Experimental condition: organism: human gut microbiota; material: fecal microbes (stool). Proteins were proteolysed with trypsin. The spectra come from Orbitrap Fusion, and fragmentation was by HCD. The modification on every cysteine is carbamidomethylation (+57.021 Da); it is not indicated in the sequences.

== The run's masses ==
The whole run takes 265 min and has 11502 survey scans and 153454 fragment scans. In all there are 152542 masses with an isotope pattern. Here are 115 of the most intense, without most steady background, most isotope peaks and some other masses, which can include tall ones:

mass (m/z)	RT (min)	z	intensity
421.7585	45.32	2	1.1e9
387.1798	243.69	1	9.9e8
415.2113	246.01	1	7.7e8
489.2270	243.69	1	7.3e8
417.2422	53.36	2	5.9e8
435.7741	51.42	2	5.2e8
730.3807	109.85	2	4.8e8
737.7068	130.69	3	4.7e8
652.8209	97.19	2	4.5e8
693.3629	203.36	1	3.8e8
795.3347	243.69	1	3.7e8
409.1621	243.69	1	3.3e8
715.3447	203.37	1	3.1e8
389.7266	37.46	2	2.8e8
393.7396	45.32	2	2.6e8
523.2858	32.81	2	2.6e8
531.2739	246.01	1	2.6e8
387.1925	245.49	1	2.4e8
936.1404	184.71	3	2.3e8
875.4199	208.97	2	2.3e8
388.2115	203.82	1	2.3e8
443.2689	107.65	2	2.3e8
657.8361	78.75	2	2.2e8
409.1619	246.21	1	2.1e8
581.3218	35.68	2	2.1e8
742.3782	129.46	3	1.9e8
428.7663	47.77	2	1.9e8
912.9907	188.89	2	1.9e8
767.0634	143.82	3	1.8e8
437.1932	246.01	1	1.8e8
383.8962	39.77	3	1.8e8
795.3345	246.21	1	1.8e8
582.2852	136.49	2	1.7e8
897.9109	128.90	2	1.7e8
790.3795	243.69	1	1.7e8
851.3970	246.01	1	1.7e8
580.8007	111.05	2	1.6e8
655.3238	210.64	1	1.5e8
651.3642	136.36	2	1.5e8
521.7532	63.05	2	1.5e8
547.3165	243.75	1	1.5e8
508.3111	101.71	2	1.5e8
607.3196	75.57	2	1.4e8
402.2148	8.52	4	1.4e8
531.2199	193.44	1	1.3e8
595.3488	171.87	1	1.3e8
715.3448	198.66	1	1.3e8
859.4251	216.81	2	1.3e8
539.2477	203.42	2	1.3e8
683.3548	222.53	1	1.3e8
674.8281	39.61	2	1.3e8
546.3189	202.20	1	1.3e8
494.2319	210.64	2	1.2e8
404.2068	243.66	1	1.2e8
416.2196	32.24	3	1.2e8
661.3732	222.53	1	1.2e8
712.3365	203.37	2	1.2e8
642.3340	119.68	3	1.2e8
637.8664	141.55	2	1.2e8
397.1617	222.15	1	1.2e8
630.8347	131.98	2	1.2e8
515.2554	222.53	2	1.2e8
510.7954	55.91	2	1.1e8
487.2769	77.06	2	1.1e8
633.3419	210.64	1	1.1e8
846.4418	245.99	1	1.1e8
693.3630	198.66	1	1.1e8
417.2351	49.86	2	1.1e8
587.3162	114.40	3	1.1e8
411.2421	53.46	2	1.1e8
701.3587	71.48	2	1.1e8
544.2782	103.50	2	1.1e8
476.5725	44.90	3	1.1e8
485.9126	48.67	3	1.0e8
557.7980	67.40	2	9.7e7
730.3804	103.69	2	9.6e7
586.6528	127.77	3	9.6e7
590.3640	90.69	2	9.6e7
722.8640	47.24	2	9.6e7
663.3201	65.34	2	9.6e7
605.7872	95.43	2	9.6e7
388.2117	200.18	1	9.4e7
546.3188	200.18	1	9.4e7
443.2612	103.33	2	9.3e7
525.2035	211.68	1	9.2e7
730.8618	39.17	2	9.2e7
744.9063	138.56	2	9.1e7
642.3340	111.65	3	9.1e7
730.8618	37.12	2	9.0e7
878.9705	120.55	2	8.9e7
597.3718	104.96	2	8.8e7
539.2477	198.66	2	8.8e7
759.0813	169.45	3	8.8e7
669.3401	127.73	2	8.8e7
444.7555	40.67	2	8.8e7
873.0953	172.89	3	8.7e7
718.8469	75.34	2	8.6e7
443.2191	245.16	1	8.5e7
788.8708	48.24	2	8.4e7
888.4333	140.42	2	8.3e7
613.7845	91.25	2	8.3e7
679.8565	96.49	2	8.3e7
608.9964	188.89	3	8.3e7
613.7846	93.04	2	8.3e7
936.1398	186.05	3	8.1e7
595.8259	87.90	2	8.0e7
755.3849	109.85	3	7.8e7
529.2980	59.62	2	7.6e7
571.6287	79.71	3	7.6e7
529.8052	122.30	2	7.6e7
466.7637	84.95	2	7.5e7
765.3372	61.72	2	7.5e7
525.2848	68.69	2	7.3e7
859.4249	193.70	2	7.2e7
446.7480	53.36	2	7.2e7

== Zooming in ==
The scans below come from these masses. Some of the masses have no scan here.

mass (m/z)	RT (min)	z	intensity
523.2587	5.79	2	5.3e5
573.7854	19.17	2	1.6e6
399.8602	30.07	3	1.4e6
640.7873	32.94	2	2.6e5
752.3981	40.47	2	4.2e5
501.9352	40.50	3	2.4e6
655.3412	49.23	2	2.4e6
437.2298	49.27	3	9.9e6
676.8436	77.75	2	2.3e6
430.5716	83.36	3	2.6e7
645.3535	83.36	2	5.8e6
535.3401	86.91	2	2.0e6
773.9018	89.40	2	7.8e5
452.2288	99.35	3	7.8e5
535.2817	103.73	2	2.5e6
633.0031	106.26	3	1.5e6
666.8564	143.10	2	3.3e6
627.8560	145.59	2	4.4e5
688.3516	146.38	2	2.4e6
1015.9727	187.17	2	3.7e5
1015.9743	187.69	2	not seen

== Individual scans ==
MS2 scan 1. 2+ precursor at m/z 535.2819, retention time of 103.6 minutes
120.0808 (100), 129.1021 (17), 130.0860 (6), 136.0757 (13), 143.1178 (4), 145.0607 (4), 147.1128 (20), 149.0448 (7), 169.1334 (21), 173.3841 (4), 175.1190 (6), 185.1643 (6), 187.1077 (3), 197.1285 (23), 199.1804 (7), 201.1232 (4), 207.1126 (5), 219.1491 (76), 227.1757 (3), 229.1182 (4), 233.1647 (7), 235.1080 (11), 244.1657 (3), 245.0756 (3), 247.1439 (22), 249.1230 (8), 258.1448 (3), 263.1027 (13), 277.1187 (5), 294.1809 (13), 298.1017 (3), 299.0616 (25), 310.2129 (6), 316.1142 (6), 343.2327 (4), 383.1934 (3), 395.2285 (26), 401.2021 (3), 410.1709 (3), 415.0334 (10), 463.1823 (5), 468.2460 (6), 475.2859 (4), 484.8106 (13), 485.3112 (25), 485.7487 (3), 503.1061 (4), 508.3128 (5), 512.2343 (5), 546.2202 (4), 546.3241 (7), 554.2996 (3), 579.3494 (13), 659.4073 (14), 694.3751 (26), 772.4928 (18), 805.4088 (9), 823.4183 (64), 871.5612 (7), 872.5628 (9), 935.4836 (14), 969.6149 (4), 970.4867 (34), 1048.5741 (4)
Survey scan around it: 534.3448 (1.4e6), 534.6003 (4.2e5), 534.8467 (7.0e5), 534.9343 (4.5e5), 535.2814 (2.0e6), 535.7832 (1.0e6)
Peak assignments: y1+ (147.1128); y2+ (294.1809); y3+ (395.2285); y4+ (508.3128); y5+ (579.3494); y6+ (694.3751); y7+ (823.4183); y8+ (970.4867); y8++ (485.7487); b2+ (247.1439); y1-H2O+ (129.1021); y1-NH3+ (130.0860); y7-H2O+ (805.4088); a2+ (219.1491); internal ED (245.0756); internal TF (249.1230); internal FE (277.1187); internal EDA-H2O (298.1017); internal EDA (316.1142); internal DAIT (401.2021); internal FEDA (463.1823); immonium F (120.0808)
Call: VFEDAITFK
Confidence: firm

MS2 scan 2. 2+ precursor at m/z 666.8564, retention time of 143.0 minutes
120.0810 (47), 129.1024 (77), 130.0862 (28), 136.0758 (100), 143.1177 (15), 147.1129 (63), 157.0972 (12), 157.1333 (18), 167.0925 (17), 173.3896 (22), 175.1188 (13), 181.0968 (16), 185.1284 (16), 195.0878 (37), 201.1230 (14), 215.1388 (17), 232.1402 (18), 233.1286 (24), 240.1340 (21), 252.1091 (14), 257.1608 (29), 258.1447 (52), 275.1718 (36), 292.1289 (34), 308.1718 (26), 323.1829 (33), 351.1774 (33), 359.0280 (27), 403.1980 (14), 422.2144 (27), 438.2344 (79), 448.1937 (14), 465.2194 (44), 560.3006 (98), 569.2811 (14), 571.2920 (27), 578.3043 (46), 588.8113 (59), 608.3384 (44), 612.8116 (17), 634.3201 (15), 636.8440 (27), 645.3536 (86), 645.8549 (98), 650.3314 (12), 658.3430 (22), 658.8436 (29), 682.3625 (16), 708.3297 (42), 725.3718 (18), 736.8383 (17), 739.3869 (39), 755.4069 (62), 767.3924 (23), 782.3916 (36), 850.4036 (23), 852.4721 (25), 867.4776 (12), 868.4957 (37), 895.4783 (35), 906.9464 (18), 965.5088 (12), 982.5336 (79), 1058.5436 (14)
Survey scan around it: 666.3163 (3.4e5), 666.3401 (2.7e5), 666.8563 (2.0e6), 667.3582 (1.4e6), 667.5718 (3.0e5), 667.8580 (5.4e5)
Peak assignments: y1+ (147.1129); y2+ (275.1718); y3+ (438.2344); y5+ (608.3384); y6+ (755.4069); y7+ (868.4957); y8+ (982.5336); y9++ (560.3006); y10++ (588.8113); b1+ (157.0972); b3+ (351.1774); b4+ (465.2194); b5+ (578.3043); b6+ (725.3718); b7+ (782.3916); b8+ (895.4783); b9+ (1058.5436); y1-NH3+ (130.0862); y2-H2O+ (257.1608); y2-NH3+ (258.1447); y8-NH3+ (965.5088); b4-NH3+ (448.1937); a1+ (129.1024); a3+ (323.1829); a8+ (867.4776); p-NH3++ (658.3430); internal GH-CO (167.0925); internal GH (195.0878); internal HN (252.1091); internal YQ (292.1289); internal GHNL (422.2144); immonium F (120.0810); immonium Y (136.0758); p-NH3++ isotope (658.8436)
Call: [Carbamyl]-LGHNLFGIYQK
Confidence: good

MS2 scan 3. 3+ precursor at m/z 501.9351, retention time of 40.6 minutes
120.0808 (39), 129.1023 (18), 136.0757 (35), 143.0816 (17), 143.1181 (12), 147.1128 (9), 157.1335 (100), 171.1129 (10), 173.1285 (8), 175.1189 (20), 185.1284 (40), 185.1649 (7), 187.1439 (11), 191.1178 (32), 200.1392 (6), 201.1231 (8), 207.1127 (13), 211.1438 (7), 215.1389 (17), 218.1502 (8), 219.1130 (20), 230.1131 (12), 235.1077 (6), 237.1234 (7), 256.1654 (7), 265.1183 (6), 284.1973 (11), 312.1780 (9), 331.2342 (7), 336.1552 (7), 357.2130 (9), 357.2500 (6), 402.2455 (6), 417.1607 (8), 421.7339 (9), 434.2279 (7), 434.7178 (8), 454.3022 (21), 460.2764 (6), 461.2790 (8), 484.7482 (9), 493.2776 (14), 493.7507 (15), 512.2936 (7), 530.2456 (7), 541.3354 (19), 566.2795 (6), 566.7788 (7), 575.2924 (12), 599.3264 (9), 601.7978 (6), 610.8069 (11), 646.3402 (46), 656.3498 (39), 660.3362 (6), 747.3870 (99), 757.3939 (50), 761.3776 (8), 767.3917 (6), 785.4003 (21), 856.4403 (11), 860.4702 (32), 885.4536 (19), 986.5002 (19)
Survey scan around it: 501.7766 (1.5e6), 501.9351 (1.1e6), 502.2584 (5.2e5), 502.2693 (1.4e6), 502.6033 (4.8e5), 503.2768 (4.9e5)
Peak assignments: y1+ (175.1189); y2+ (312.1780); y4+ (512.2936); y5+ (599.3264); y6+ (656.3498); y7+ (757.3939); y8+ (885.4536); y9+ (986.5002); y9++ (493.7507); y11++ (610.8069); y12++ (660.3362); b2+ (185.1284); b3+ (284.1973); y8-H2O++ (434.2279); y8-NH3++ (434.7178); y9-H2O++ (484.7482); y10-H2O++ (566.2795); y11-H2O++ (601.7978); a2+ (157.1335); internal VA-CO (143.1181); internal VA (171.1129); internal TV-CO (173.1285); internal TV (201.1231); internal AY-CO (207.1127); internal TQ (230.1131); internal AY (235.1077); internal YT-CO (237.1234); internal YT (265.1183); internal AYT (336.1552); immonium Y (136.0757); y10-H2O++ isotope (566.7788)
Call: AIVAYTQTGSTVHR
Confidence: firm
Probable co-eluting peptide: AALTADEIAK, 2+, precursor 501.78. Ions: b2+ (143.0816); y1+ (147.1128); y2+ (218.1502); b3+ (256.1654); y3+ (331.2342); b4+ (357.2130); y4+ (460.2764); y6+ (646.3402); y7+ (747.3870); b8+ (785.4003); b9+ (856.4403); y8+ (860.4702)

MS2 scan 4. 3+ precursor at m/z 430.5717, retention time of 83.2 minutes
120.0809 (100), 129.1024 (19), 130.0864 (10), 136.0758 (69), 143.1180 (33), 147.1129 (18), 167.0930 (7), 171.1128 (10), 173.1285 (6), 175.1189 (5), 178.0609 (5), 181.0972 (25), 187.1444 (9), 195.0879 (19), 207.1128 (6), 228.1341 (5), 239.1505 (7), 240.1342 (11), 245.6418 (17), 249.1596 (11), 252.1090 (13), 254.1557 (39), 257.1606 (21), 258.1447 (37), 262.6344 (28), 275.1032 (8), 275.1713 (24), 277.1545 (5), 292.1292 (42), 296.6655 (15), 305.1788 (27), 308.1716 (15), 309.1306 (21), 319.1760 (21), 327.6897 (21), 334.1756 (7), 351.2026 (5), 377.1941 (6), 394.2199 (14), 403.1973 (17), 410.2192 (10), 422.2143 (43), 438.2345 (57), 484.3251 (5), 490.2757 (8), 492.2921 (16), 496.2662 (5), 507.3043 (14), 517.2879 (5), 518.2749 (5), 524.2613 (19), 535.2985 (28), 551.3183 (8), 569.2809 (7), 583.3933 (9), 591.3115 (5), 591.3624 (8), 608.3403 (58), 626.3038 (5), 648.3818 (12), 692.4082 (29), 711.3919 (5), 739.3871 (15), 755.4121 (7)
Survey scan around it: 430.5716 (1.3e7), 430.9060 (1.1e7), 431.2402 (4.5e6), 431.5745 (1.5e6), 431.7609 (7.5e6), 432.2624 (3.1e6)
Compared with scan 2, this peptide measures about 43.00 Da lighter. Shared peaks include that scan's y1+, y2+, y3+, y5+ and y6+. Moved by the same mass: scan 2's b3+ to 308.1716, b4+ to 422.2143, b5+ to 535.2985, b7+ to 739.3871.
Peak assignments: y1+ (147.1129); y2+ (275.1713); y3+ (438.2345); y4+ (551.3183); y5+ (608.3403); y6+ (755.4121); b2+ (171.1128); b3+ (308.1716); b4+ (422.2143); b5+ (535.2985); b7+ (739.3871); y1-H2O+ (129.1024); y1-NH3+ (130.0864); y2-H2O+ (257.1606); y2-NH3+ (258.1447); y5-NH3+ (591.3115); b5-H2O+ (517.2879); b5-NH3+ (518.2749); a2+ (143.1180); a4+ (394.2199); a5+ (507.3043); a7+ (711.3919); internal GH-CO (167.0930); internal GH (195.0879); internal NL (228.1341); internal IY-CO (249.1596); internal HN (252.1090); internal IY (277.1545); internal YQ (292.1292); internal GHN (309.1306); internal GIY (334.1756); immonium F (120.0809); immonium Y (136.0758)
Call: LGHNLFGIYQK
Confidence: firm

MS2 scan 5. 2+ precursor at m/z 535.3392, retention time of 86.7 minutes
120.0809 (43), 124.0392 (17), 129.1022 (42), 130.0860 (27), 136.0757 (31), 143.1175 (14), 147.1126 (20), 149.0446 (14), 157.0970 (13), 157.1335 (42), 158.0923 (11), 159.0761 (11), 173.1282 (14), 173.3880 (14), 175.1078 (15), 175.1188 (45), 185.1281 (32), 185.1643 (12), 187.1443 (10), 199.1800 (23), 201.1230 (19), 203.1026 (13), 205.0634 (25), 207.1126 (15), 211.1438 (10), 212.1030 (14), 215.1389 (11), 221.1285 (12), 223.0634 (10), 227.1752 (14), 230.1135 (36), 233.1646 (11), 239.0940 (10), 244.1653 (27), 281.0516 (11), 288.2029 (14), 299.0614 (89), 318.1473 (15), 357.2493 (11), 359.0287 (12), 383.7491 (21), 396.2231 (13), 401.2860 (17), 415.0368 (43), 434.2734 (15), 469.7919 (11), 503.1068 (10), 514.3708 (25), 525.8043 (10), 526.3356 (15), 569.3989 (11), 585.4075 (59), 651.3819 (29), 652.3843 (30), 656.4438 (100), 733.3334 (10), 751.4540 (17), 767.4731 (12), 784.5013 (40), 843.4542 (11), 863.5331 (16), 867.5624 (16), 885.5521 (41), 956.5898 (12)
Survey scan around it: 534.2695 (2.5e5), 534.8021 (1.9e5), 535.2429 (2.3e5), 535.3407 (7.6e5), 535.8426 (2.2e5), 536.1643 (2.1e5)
Peak assignments: y1+ (175.1188); y2+ (288.2029); y3+ (401.2860); y4+ (514.3708); y5+ (585.4075); y6+ (656.4438); y7+ (784.5013); y8+ (885.5521); y9+ (956.5898); b2+ (185.1281); y1-NH3+ (158.0923); y7-NH3+ (767.4731); y8-H2O++ (434.2734); y9-H2O++ (469.7919); b4-H2O+ (396.2231); b7-H2O+ (651.3819); a2+ (157.1335); p-H2O++ (526.3356)
Call: LATQAAILLR
Confidence: firm

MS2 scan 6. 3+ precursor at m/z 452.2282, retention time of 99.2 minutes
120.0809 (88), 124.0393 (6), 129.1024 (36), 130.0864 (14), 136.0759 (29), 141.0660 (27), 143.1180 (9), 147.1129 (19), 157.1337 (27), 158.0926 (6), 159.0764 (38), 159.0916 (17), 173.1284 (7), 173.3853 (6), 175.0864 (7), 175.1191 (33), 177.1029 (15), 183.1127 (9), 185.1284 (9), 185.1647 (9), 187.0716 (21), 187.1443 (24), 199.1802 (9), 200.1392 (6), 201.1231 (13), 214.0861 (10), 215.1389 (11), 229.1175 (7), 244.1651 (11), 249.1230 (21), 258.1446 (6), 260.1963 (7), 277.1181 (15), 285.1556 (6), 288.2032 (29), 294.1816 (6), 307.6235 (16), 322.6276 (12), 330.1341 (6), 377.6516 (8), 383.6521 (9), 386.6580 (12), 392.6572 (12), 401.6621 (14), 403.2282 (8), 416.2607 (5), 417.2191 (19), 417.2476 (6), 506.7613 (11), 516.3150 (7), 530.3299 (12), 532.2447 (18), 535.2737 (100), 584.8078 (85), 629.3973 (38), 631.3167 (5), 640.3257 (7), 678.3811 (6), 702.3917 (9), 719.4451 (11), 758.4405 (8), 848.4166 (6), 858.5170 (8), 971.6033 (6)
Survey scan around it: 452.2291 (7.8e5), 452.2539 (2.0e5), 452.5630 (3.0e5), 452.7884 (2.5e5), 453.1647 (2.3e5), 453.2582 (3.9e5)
Peak assignments: -
Call: not identified

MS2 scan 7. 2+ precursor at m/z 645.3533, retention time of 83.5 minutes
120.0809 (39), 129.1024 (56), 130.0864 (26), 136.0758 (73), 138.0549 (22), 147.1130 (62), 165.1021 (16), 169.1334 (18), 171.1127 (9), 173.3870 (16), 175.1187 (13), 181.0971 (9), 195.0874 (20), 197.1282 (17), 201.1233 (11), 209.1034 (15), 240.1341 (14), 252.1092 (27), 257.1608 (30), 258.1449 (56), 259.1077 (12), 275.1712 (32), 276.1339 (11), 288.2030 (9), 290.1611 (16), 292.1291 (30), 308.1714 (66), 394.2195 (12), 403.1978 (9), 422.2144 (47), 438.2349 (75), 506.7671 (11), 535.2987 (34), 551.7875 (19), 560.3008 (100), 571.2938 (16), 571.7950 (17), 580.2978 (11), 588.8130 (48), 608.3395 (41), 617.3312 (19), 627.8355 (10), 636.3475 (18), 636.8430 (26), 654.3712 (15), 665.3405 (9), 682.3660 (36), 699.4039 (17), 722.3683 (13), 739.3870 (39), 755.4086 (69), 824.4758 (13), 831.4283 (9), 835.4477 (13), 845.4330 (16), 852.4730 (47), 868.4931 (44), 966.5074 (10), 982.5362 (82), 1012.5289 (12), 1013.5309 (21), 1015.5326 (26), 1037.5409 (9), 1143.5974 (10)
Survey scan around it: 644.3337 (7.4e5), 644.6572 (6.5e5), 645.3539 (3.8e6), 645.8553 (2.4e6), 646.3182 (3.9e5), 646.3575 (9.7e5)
The same neutral mass as scan 4, at another charge and at about the same time. Shared peaks include that scan's b4+, b5+, b7+, y1+, y2+, y3+, y5+ and y6+.
Peak assignments: y1+ (147.1130); y2+ (275.1712); y3+ (438.2349); y5+ (608.3395); y6+ (755.4086); y7+ (868.4931); y8+ (982.5362); y9++ (560.3008); y10++ (588.8130); b2+ (171.1127); b3+ (308.1714); b4+ (422.2144); b5+ (535.2987); b6+ (682.3660); b7+ (739.3870); b8+ (852.4730); b9+ (1015.5326); b10+ (1143.5974); y1-H2O+ (129.1024); y1-NH3+ (130.0864); y2-H2O+ (257.1608); y2-NH3+ (258.1449); y9-NH3++ (551.7875); y10-NH3++ (580.2978); b3-H2O+ (290.1611); b6-NH3+ (665.3405); b7-NH3+ (722.3683); b8-NH3+ (835.4477); a4+ (394.2195); a6+ (654.3712); a8+ (824.4758); p-H2O++ (636.3475); p-NH3++ (636.8430); internal GH (195.0874); internal HN (252.1092); internal YQ (292.1291); immonium F (120.0809); immonium Y (136.0758)
Call: LGHNLFGIYQK
Confidence: firm

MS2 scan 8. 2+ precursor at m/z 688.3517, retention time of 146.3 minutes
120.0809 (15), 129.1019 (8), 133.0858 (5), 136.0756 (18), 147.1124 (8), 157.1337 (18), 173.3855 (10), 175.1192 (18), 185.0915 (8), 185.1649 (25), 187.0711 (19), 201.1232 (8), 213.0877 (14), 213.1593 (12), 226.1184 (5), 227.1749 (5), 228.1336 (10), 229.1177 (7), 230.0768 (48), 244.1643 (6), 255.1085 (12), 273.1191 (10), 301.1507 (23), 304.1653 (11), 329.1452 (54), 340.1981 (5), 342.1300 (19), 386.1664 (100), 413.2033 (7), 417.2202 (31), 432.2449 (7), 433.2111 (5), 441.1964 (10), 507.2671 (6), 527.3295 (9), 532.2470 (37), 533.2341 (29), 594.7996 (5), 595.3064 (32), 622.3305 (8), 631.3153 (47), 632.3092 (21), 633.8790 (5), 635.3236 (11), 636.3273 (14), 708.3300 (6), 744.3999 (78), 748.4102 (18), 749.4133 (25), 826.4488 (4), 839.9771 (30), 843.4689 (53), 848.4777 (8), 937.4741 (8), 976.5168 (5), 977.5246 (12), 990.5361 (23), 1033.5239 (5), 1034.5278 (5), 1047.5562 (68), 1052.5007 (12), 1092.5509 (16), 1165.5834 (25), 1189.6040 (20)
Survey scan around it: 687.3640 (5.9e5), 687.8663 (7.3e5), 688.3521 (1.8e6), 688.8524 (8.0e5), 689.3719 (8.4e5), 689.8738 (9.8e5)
Peak assignments: y1+ (175.1192); y3+ (417.2202); y4+ (532.2470); y5+ (631.3153); y6+ (744.3999); y7+ (843.4689); y8+ (990.5361); y9+ (1047.5562); b2+ (230.0768); b3+ (329.1452); b4+ (386.1664); b5+ (533.2341); b6+ (632.3092); b8-H2O+ (826.4488); a3+ (301.1507); internal VL-CO (185.1649); internal EV-CO (201.1232); internal VL (213.1593); internal EV (229.1177); internal VGF (304.1653); internal EVGF (433.2111); immonium F (120.0809)
Call: [Carbamyl]-GEVGFVLVDNQR
Confidence: good

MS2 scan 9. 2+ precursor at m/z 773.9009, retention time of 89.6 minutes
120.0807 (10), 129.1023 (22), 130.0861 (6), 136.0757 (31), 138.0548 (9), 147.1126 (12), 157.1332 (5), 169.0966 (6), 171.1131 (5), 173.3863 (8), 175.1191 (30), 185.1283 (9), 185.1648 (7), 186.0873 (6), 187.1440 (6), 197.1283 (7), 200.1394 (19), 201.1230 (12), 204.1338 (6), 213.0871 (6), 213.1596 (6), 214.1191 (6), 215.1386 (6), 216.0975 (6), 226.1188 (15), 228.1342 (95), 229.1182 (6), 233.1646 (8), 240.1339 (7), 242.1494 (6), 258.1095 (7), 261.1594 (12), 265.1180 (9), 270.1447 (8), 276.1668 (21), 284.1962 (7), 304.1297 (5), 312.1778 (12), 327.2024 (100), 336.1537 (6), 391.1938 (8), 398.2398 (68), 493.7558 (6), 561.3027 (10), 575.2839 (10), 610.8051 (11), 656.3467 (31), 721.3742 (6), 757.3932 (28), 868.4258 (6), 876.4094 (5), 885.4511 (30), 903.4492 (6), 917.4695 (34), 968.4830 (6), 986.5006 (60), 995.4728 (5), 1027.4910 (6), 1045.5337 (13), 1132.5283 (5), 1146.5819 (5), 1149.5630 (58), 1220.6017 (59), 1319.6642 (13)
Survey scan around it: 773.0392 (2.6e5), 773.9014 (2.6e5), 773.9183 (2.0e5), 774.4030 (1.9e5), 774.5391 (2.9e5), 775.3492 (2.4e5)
Relative to scan 3, this peptide measures about 43.00 Da heavier. Recurring here: that scan's y1+, y2+, y6+, y7+, y8+, y9+, y9++ and y11++. Moved by the same mass: that scan's b2+ to 228.1342, b3+ to 327.2024.
Peak assignments: y1+ (175.1191); y2+ (312.1778); y6+ (656.3467); y7+ (757.3932); y8+ (885.4511); y9+ (986.5006); y9++ (493.7558); y10+ (1149.5630); y10++ (575.2839); y11+ (1220.6017); y11++ (610.8051); y12+ (1319.6642); b2+ (228.1342); b3+ (327.2024); b4+ (398.2398); b5+ (561.3027); y8-NH3+ (868.4258); y9-H2O+ (968.4830); y10-NH3+ (1132.5283); a2+ (200.1394); internal VA (171.1131); internal IV-CO (185.1648); internal TV (201.1230); internal IV (213.1596); internal YT (265.1180); internal IVA (284.1962); internal AYT (336.1537); immonium Y (136.0757)
Call: [Carbamyl]-AIVAYTQTGSTVHR
Confidence: good

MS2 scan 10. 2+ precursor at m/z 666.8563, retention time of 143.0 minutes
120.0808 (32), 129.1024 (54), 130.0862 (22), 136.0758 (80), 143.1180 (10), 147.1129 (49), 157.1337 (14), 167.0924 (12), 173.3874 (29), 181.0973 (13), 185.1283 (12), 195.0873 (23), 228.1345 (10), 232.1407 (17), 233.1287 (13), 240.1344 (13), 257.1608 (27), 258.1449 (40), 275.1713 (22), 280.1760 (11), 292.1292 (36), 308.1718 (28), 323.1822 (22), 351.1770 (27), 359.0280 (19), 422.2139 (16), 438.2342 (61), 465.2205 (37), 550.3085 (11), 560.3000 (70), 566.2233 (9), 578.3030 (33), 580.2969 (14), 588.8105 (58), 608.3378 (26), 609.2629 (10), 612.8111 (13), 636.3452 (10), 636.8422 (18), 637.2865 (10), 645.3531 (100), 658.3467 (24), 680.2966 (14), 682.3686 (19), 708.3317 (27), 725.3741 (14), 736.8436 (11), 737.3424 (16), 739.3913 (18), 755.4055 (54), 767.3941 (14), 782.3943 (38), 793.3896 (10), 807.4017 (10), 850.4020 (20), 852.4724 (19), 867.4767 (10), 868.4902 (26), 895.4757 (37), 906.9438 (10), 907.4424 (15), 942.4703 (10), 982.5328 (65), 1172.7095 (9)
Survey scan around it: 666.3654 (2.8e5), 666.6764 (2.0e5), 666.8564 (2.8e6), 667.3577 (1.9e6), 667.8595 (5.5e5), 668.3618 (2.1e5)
Same precursor as scan 2 and at about the same time. The peaks in common include that scan's y2+, y3+, y5+, y6+, y7+, y8+, y9++ and y10++.
Peak assignments: y1+ (147.1129); y2+ (275.1713); y3+ (438.2342); y5+ (608.3378); y6+ (755.4055); y7+ (868.4902); y8+ (982.5328); y9++ (560.3000); y10++ (588.8105); b3+ (351.1770); b4+ (465.2205); b5+ (578.3030); b6+ (725.3741); b7+ (782.3943); b8+ (895.4757); y1-NH3+ (130.0862); y2-H2O+ (257.1608); y2-NH3+ (258.1449); y10-NH3++ (580.2969); a1+ (129.1024); a3+ (323.1822); a5+ (550.3085); a8+ (867.4767); p-NH3++ (658.3467); internal GH-CO (167.0924); internal GH (195.0873); internal NL (228.1345); internal YQ (292.1292); internal GHNL (422.2139); immonium F (120.0808); immonium Y (136.0758)
Call: [Carbamyl]-LGHNLFGIYQK
Confidence: good

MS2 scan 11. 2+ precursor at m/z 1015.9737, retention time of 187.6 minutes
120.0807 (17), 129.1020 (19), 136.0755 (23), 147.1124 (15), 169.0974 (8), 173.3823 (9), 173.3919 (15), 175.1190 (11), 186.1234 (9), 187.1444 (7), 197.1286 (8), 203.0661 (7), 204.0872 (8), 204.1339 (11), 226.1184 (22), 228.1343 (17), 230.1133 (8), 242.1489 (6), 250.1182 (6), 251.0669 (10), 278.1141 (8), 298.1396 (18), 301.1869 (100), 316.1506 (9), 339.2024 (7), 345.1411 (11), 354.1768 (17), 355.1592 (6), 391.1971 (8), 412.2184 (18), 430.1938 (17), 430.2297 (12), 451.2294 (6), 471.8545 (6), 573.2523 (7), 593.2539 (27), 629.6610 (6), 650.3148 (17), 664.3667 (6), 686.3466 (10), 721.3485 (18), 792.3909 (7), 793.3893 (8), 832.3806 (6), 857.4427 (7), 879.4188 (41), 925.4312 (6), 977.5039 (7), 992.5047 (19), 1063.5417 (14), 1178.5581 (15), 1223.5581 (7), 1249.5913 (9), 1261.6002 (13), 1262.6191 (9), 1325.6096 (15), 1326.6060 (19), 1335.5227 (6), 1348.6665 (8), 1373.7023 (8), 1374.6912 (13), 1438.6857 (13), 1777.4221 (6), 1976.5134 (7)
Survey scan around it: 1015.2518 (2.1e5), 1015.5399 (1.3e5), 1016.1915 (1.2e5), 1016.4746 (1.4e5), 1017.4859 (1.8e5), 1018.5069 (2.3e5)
Peak assignments: y1+ (147.1124); y2+ (204.1339); y3+ (301.1869); y4+ (430.2297); y6+ (650.3148); y7+ (721.3485); y8+ (792.3909); y9+ (879.4188); y10+ (992.5047); y11+ (1063.5417); y12+ (1178.5581); y13+ (1325.6096); y14+ (1438.6857); b2+ (203.0661); b3+ (316.1506); b4+ (430.1938); b5+ (593.2539); y1-H2O+ (129.1020); y2-H2O+ (186.1234); y4-H2O+ (412.2184); y13-CH4SO+ (1261.6002); y14-CH4SO+ (1374.6912); b3-H2O+ (298.1396); internal LN (228.1343); internal SAA (230.1133); internal NY-CO (250.1182); internal NY (278.1141); internal LNY (391.1971); immonium Y (136.0755); y13+ isotope (1326.6060)
Call: DSLNYIM[Oxidation]DAISAAGYEPGK
Confidence: firm

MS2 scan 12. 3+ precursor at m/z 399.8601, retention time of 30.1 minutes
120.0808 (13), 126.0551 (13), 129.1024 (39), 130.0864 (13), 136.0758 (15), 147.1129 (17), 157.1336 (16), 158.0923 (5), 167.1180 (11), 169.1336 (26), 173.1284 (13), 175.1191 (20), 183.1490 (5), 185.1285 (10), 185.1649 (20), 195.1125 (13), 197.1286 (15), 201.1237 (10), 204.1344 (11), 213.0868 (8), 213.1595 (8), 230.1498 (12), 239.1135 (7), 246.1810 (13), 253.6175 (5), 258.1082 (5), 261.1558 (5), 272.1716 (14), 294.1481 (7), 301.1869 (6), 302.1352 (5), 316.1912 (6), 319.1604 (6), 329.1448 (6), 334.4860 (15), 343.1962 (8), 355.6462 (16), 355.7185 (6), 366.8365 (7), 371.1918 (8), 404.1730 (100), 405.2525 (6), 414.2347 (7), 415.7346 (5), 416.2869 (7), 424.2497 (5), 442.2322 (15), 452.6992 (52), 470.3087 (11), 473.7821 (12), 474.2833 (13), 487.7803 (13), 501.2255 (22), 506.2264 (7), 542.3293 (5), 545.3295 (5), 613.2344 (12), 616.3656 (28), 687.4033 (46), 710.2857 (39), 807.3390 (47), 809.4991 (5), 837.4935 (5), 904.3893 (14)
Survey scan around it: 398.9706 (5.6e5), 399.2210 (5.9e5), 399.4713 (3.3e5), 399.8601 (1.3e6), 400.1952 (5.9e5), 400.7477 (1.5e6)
Peak assignments: -
Call: no confident match

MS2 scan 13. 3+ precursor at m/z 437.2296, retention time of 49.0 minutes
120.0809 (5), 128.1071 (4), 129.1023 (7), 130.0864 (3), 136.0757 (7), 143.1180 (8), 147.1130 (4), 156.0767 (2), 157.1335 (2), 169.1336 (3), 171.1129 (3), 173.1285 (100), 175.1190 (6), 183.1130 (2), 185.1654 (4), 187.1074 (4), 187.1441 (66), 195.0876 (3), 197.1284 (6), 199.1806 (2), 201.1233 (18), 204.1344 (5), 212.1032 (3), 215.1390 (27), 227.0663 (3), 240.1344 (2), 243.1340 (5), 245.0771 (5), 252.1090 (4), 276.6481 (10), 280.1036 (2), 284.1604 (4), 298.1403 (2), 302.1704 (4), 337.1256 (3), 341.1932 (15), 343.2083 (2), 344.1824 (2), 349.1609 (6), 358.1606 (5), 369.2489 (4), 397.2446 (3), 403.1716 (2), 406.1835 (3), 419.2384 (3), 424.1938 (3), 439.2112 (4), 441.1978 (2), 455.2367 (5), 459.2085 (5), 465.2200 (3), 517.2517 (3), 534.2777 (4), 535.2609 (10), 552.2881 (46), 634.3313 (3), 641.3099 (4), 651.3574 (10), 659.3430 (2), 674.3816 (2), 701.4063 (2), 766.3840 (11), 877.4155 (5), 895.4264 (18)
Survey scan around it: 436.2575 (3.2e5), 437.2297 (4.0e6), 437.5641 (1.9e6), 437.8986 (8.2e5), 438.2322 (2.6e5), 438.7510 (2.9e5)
Peak assignments: y1+ (147.1130); y2+ (204.1344); y3+ (341.1932); y4+ (455.2367); y5+ (552.2881); y5++ (276.6481); y6+ (651.3574); y7+ (766.3840); y8+ (895.4264); b2+ (201.1233); b3+ (302.1704); y1-H2O+ (129.1023); y1-NH3+ (130.0864); y2-NH3+ (187.1074); y5-NH3+ (535.2609); y6-NH3+ (634.3313); y8-H2O+ (877.4155); y8-H2O++ (439.2112); b2-H2O+ (183.1130); b3-H2O+ (284.1604); b4-H2O+ (397.2446); b6-H2O+ (641.3099); a2+ (173.1285); internal VP-CO (169.1336); internal LT-CO (187.1441); internal HG (195.0876); internal VP (197.1284); internal PN (212.1032); internal LT (215.1390); internal ED-H2O (227.0663); internal LE (243.1340); internal ED (245.0771); internal NH (252.1090); internal TLE (344.1824); internal PNH (349.1609); internal LED (358.1606); internal PNHG (406.1835); internal EDVP (441.1978); internal TLED (459.2085)
Call: SLTLEDVPNHGK
Confidence: firm

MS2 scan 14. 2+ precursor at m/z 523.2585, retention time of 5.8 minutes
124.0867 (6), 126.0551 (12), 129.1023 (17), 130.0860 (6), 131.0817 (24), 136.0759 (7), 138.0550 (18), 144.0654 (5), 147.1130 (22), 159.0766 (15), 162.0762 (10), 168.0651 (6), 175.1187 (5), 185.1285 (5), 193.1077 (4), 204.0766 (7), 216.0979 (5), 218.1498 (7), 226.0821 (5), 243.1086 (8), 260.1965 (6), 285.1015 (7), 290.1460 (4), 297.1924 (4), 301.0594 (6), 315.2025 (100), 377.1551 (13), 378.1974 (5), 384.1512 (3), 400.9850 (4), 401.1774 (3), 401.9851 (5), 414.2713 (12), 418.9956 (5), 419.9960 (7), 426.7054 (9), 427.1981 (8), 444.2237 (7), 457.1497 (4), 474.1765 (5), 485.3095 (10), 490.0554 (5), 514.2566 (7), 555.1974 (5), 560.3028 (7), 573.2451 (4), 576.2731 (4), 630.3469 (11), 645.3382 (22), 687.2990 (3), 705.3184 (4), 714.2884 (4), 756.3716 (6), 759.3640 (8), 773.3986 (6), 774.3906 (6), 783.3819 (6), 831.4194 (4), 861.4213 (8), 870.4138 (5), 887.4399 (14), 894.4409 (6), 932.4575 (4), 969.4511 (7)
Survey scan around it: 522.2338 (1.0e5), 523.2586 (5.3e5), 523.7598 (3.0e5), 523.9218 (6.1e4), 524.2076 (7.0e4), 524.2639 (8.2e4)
Peak assignments: y1+ (147.1130); y2+ (218.1498); y3+ (315.2025); y4+ (414.2713); y5+ (485.3095); y6+ (645.3382); y7+ (773.3986); y8+ (887.4399); y8++ (444.2237); b2+ (159.0766); b4+ (401.1774); y1-H2O+ (129.1023); y1-NH3+ (130.0860); y3-H2O+ (297.1924); y7-NH3+ (756.3716); y8-NH3+ (870.4138); b4-NH3+ (384.1512); b7-NH3+ (714.2884); a2+ (131.0817); p-H2O++ (514.2566); internal NQ (243.1086); internal ANQC (474.1765)
Call: SANQCAVPAK
Confidence: firm

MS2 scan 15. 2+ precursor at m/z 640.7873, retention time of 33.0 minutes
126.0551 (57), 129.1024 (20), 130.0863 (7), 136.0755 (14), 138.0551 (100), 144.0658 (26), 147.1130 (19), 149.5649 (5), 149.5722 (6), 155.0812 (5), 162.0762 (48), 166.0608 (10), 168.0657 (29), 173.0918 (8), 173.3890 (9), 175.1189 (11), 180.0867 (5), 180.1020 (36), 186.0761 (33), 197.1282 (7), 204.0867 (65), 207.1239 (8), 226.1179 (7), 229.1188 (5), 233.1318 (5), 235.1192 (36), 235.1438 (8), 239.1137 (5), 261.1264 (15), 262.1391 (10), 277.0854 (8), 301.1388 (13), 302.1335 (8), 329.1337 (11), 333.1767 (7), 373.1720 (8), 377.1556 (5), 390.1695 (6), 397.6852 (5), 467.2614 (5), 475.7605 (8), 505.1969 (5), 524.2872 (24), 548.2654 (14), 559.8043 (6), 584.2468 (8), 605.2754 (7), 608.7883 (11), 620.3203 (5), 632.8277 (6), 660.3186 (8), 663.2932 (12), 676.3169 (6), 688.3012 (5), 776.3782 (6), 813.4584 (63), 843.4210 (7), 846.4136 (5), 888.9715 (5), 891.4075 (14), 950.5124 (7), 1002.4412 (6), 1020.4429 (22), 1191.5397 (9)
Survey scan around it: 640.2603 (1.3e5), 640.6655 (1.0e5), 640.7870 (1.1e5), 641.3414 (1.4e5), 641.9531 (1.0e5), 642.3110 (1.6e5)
Peak assignments: y1+ (147.1130); y2+ (262.1391); y3+ (333.1767); y5+ (548.2654); y6+ (663.2932); y7+ (776.3782); y8+ (891.4075); y9+ (1020.4429); y10++ (584.2468); b2+ (261.1264); b3+ (390.1695); b4+ (505.1969); y1-H2O+ (129.1024); y1-NH3+ (130.0863); y9-H2O+ (1002.4412); b2-CH4SO+ (197.1282); a2+ (233.1318); p-CH4SO++ (608.7883)
Call: IM[Oxidation]EDLDTNADK
Confidence: firm

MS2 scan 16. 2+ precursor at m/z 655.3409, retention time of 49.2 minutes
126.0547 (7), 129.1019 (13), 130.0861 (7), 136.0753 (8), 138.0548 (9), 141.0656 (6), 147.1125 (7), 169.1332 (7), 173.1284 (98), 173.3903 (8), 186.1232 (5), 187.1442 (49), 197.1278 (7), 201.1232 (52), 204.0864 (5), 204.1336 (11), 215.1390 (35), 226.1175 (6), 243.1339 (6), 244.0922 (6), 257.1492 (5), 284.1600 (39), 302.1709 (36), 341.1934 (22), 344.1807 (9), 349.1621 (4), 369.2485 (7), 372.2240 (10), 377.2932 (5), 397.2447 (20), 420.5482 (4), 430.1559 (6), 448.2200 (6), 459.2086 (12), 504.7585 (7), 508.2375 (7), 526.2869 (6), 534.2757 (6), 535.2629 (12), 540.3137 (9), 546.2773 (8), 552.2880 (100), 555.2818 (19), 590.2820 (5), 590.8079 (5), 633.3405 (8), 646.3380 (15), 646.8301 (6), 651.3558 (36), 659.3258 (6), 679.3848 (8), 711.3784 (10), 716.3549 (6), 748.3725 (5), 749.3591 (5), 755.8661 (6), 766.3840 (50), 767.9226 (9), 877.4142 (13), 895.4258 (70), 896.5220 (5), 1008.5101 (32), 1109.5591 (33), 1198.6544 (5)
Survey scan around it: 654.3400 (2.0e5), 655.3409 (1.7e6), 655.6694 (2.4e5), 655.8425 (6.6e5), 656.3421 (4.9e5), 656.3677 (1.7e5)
The same neutral mass as scan 13, in a different charge state and at about the same time. Recurring here: that scan's b3+, y1+, y2+, y3+, y5+, y6+, y7+ and y8+.
Peak assignments: y1+ (147.1125); y2+ (204.1336); y3+ (341.1934); y5+ (552.2880); y6+ (651.3558); y7+ (766.3840); y8+ (895.4258); y8++ (448.2200); y9+ (1008.5101); y9++ (504.7585); y10+ (1109.5591); y10++ (555.2818); b2+ (201.1232); b3+ (302.1709); b6+ (659.3258); y1-H2O+ (129.1019); y1-NH3+ (130.0861); y2-H2O+ (186.1232); y5-NH3+ (535.2629); y7-H2O+ (748.3725); y7-NH3+ (749.3591); y8-H2O+ (877.4142); y10-H2O++ (546.2773); b3-H2O+ (284.1600); b4-H2O+ (397.2447); b5-H2O+ (526.2869); a2+ (173.1284); p-H2O++ (646.3380); p-NH3++ (646.8301); internal VP-CO (169.1332); internal LT-CO (187.1442); internal VP (197.1278); internal LT (215.1390); internal LE (243.1339); internal TLE (344.1807); internal PNH (349.1621); internal TLED (459.2086)
Call: SLTLEDVPNHGK
Confidence: firm

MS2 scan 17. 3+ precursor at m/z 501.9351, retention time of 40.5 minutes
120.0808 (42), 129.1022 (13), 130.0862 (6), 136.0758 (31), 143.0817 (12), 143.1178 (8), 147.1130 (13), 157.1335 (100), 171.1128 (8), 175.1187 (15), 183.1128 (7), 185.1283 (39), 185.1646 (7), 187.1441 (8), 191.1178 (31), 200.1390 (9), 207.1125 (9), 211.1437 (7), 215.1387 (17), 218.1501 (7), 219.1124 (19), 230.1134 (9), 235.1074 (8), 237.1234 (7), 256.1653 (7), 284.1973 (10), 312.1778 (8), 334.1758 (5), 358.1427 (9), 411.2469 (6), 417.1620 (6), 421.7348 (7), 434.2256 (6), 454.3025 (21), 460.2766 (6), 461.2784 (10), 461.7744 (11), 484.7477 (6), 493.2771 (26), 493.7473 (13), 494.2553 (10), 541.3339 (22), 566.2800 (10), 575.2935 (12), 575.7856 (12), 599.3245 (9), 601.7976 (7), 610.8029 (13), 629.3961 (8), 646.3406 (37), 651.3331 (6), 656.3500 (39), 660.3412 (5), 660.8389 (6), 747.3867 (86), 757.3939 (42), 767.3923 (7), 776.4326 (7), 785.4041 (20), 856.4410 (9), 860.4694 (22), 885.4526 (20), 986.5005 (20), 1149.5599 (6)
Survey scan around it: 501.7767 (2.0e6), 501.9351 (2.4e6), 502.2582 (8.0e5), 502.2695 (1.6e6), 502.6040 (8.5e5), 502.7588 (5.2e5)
The same precursor as scan 3 and at about the same time. Recurring here: scan 3's y5+, y6+, y7+, y8+, y9+, y9++, y11++ and y12++.
Peak assignments: y1+ (175.1187); y2+ (312.1778); y3+ (411.2469); y5+ (599.3245); y6+ (656.3500); y7+ (757.3939); y8+ (885.4526); y9+ (986.5005); y9++ (493.7473); y10+ (1149.5599); y11++ (610.8029); y12++ (660.3412); b2+ (185.1283); b3+ (284.1973); y8-H2O++ (434.2256); y9-H2O++ (484.7477); y10-H2O++ (566.2800); y11-H2O++ (601.7976); y12-H2O++ (651.3331); a2+ (157.1335); internal VA-CO (143.1178); internal VA (171.1128); internal AY-CO (207.1125); internal TQ (230.1134); internal AY (235.1074); internal VAY (334.1758); immonium Y (136.0758); y12++ isotope (660.8389)
Call: AIVAYTQTGSTVHR
Confidence: firm
Probable co-eluting peptide: AALTADEIAK, 2+, precursor 501.78. Ions: b2+ (143.0817); y1+ (147.1130); y2+ (218.1501); b3+ (256.1653); y4+ (460.2766); y6+ (646.3406); y7+ (747.3867); b8+ (785.4041); b9+ (856.4410); y8+ (860.4694)

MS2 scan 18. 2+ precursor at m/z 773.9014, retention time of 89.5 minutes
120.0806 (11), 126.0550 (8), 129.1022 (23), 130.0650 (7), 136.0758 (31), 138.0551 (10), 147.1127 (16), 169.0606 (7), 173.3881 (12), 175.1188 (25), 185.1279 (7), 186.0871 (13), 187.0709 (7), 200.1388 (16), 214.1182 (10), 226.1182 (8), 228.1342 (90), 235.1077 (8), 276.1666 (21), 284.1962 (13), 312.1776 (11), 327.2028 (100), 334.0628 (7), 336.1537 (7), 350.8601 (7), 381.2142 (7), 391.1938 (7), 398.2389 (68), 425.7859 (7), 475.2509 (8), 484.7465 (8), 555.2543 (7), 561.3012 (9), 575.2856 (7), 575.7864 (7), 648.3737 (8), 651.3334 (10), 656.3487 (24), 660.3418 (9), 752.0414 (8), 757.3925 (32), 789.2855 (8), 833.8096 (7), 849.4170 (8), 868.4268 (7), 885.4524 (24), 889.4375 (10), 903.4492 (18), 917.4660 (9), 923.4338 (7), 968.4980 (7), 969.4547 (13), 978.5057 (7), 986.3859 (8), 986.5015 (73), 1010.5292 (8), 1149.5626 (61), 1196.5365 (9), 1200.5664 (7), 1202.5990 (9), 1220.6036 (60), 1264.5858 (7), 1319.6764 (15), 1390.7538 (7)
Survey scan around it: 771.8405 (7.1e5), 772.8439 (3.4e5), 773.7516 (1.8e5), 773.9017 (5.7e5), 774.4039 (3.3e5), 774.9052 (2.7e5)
Same precursor as scan 9 and at about the same time. Shared peaks include scan 9's y6+, y7+, y8+, y9+, y10+, y10++, y11+ and y12+.
Peak assignments: y1+ (175.1188); y2+ (312.1776); y6+ (656.3487); y7+ (757.3925); y8+ (885.4524); y9+ (986.5015); y10+ (1149.5626); y10++ (575.2856); y11+ (1220.6036); y12+ (1319.6764); y12++ (660.3418); b2+ (228.1342); b3+ (327.2028); b4+ (398.2389); b5+ (561.3012); y8-NH3+ (868.4268); y9-H2O+ (968.4980); y9-H2O++ (484.7465); y11-H2O+ (1202.5990); y12-H2O++ (651.3334); a2+ (200.1388); internal AY (235.1077); internal IVA (284.1962); internal AYT (336.1537); immonium Y (136.0758); y10++ isotope (575.7864)
Call: [Carbamyl]-AIVAYTQTGSTVHR
Confidence: good

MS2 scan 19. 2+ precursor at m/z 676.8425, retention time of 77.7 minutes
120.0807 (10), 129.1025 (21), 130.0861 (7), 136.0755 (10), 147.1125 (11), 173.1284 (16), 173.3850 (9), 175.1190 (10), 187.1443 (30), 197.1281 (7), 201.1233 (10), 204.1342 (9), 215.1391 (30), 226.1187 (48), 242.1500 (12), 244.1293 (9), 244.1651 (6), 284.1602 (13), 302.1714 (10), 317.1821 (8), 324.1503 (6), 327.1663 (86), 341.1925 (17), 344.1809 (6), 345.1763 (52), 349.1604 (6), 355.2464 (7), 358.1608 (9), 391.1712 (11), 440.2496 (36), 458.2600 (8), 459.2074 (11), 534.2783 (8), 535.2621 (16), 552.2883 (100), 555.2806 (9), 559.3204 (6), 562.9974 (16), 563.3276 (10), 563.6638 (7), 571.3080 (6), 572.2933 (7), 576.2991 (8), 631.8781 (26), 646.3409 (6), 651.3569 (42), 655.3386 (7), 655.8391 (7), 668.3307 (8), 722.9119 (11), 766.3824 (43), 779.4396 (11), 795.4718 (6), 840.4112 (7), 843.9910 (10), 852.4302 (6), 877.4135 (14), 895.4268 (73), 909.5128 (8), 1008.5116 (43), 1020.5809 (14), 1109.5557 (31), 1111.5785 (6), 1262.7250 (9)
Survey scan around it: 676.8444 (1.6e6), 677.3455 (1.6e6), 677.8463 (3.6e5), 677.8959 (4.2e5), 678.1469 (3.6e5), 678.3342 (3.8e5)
Relative to scan 16, this peptide measures about 43.00 Da heavier. Shared peaks include scan 16's y3+, y5+, y6+, y7+, y8+, y9+, y10+ and y10++. Shifted by that mass: that scan's b2+ to 244.1293, b3+ to 345.1763.
Peak assignments: y1+ (147.1125); y2+ (204.1342); y3+ (341.1925); y5+ (552.2883); y6+ (651.3569); y7+ (766.3824); y8+ (895.4268); y9+ (1008.5116); y10+ (1109.5557); y10++ (555.2806); b2+ (244.1293); b3+ (345.1763); b4+ (458.2600); y1-H2O+ (129.1025); y1-NH3+ (130.0861); y5-NH3+ (535.2621); y8-H2O+ (877.4135); b2-H2O+ (226.1187); b3-H2O+ (327.1663); b4-H2O+ (440.2496); a3+ (317.1821); p-NH3++ (668.3307); internal LT-CO (187.1443); internal VP (197.1281); internal LT (215.1391); internal TLE (344.1809); internal PNH (349.1604); internal LED (358.1608); internal TLED (459.2074)
Call: [Carbamyl]-SLTLEDVPNHGK
Confidence: good

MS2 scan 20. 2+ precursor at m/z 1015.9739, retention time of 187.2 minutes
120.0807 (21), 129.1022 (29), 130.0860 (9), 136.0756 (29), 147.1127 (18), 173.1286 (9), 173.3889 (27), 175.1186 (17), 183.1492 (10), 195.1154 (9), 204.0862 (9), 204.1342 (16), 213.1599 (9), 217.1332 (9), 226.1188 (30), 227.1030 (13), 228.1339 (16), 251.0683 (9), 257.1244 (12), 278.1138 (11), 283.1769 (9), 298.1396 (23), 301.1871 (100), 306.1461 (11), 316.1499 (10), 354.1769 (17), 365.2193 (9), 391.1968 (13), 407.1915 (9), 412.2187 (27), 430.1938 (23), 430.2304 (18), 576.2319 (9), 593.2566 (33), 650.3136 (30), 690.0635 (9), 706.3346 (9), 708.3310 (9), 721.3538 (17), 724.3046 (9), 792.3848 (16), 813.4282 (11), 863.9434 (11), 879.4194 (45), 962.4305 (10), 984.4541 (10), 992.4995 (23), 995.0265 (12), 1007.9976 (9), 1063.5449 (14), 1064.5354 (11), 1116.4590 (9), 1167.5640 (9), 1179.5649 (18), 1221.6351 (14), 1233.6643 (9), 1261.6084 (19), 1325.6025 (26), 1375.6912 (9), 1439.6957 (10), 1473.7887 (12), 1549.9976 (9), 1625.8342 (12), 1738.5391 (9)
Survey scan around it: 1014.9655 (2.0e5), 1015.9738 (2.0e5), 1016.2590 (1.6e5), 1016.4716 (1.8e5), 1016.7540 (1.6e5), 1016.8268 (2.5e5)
The same precursor as scan 11 and at about the same time. Shared peaks include scan 11's y4+, y6+, y7+, y8+, y9+, y10+, y11+ and y13+.
Peak assignments: y1+ (147.1127); y2+ (204.1342); y3+ (301.1871); y4+ (430.2304); y6+ (650.3136); y7+ (721.3538); y8+ (792.3848); y9+ (879.4194); y10+ (992.4995); y11+ (1063.5449); y13+ (1325.6025); b3+ (316.1499); b4+ (430.1938); b5+ (593.2566); b6+ (706.3346); y1-H2O+ (129.1022); y1-NH3+ (130.0860); y3-H2O+ (283.1769); y4-H2O+ (412.2187); y13-CH4SO+ (1261.6084); b3-H2O+ (298.1396); b5-NH3+ (576.2319); internal EP (227.1030); internal LN (228.1339); internal NY (278.1138); internal LNY (391.1968); immonium Y (136.0756)
Call: DSLNYIM[Oxidation]DAISAAGYEPGK
Confidence: firm

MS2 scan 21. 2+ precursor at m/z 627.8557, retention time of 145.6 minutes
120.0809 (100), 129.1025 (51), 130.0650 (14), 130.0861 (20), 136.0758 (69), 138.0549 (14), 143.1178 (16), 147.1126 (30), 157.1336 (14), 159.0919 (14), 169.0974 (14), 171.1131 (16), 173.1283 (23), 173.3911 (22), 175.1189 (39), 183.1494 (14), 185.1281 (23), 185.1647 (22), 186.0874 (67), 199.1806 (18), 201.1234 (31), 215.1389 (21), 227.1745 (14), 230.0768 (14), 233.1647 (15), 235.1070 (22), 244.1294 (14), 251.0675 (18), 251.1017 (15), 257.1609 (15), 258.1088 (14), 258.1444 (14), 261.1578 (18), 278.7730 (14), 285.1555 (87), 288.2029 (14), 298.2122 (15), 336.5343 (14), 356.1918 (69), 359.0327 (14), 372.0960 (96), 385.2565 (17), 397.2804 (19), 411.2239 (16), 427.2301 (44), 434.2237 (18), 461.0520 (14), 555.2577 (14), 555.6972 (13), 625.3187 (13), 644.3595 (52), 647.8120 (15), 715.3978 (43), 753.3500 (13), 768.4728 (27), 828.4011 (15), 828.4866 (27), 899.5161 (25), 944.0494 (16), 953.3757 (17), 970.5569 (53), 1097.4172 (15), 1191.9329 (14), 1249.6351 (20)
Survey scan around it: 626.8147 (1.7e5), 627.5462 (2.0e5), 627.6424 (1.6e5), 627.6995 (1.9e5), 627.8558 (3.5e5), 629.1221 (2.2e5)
Peak assignments: y1+ (147.1126); y4+ (434.2237); y6+ (644.3595); y7+ (715.3978); y8+ (828.4866); y9+ (899.5161); y10+ (970.5569); b2+ (186.0874); b3+ (285.1555); b4+ (356.1918); b5+ (427.2301); y1-H2O+ (129.1025); y1-NH3+ (130.0861); y2-H2O+ (244.1294); a3+ (257.1609)
Call: [Carbamyl]-AAVAALAPITADK
Confidence: good

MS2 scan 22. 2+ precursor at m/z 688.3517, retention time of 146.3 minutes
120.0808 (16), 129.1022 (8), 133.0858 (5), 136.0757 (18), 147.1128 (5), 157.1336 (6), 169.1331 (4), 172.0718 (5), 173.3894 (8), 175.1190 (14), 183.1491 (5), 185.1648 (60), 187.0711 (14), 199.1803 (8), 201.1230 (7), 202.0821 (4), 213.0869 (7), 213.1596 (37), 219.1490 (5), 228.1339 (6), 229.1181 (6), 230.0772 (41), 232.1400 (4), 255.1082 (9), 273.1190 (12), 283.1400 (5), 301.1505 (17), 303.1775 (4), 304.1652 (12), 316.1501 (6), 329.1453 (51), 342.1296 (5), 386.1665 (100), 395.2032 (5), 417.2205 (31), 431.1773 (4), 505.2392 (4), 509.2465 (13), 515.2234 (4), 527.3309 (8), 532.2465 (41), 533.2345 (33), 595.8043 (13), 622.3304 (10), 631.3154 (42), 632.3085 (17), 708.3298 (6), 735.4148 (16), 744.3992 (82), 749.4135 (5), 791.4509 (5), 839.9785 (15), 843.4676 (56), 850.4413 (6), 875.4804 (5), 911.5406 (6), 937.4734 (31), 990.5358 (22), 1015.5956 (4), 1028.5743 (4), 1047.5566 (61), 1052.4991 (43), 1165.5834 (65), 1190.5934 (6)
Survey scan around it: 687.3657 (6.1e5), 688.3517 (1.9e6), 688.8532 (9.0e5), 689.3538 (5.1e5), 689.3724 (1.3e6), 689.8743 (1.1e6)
Same precursor as scan 8 and at about the same time. The peaks in common include scan 8's y1+, y3+, y4+, y5+, y6+, y7+, y8+ and y9+.
Peak assignments: y1+ (175.1190); y2+ (303.1775); y3+ (417.2205); y4+ (532.2465); y5+ (631.3154); y6+ (744.3992); y7+ (843.4676); y8+ (990.5358); y9+ (1047.5566); b2+ (230.0772); b3+ (329.1453); b4+ (386.1665); b5+ (533.2345); b6+ (632.3085); b5-H2O+ (515.2234); a2+ (202.0821); a3+ (301.1505); a5+ (505.2392); internal VL-CO (185.1648); internal EV-CO (201.1230); internal VL (213.1596); internal EV (229.1181); internal VGF (304.1652); immonium F (120.0808)
Call: [Carbamyl]-GEVGFVLVDNQR
Confidence: good

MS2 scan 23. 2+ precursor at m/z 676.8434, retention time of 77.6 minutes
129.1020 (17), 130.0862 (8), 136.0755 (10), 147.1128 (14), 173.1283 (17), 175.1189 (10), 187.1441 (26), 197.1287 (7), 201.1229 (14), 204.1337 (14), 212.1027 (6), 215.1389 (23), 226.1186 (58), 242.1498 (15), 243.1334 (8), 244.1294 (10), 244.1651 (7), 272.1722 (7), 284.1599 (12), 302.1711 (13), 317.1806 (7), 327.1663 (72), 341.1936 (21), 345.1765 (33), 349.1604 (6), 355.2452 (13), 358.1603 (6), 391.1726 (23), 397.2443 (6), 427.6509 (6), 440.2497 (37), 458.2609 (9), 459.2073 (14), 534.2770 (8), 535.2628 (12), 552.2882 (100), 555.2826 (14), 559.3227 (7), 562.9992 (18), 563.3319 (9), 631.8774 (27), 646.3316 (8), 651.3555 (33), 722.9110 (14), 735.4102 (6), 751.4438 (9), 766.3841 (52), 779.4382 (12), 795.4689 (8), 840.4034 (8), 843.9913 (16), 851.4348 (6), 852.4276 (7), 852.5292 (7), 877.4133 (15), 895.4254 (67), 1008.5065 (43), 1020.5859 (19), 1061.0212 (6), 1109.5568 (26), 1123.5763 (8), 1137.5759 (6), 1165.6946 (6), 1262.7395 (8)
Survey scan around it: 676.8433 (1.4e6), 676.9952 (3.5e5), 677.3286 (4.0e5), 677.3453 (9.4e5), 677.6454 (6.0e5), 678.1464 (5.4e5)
The same precursor as scan 19 and at about the same time. The peaks in common include that scan's y3+, y5+, y6+, y7+, y8+, y9+, y10+ and y10++.
Peak assignments: y1+ (147.1128); y2+ (204.1337); y3+ (341.1936); y5+ (552.2882); y6+ (651.3555); y7+ (766.3841); y8+ (895.4254); y9+ (1008.5065); y10+ (1109.5568); y10++ (555.2826); b2+ (244.1294); b3+ (345.1765); b4+ (458.2609); y1-H2O+ (129.1020); y1-NH3+ (130.0862); y5-NH3+ (535.2628); y8-H2O+ (877.4133); b2-H2O+ (226.1186); b3-H2O+ (327.1663); b4-H2O+ (440.2497); a3+ (317.1806); internal LT-CO (187.1441); internal VP (197.1287); internal PN (212.1027); internal LT (215.1389); internal LE (243.1334); internal PNH (349.1604); internal LED (358.1603); internal TLED (459.2073)
Call: [Carbamyl]-SLTLEDVPNHGK
Confidence: good

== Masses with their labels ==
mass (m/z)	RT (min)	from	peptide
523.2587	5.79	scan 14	SANQCAVPAK
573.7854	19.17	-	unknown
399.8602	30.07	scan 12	unknown
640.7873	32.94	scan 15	IM[Oxidation]EDLDTNADK
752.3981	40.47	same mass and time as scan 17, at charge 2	AIVAYTQTGSTVHR
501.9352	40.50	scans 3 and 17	AIVAYTQTGSTVHR
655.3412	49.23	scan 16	SLTLEDVPNHGK
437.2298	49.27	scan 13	SLTLEDVPNHGK
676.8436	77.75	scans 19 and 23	[Carbamyl]-SLTLEDVPNHGK
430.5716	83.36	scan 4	LGHNLFGIYQK
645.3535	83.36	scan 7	LGHNLFGIYQK
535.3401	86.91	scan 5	LATQAAILLR
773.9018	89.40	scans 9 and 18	[Carbamyl]-AIVAYTQTGSTVHR
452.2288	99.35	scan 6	unknown
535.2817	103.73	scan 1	VFEDAITFK
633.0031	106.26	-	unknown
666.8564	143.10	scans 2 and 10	[Carbamyl]-LGHNLFGIYQK
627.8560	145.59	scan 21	[Carbamyl]-AAVAALAPITADK
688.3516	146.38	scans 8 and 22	[Carbamyl]-GEVGFVLVDNQR
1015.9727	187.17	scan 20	DSLNYIM[Oxidation]DAISAAGYEPGK
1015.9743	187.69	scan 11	DSLNYIM[Oxidation]DAISAAGYEPGK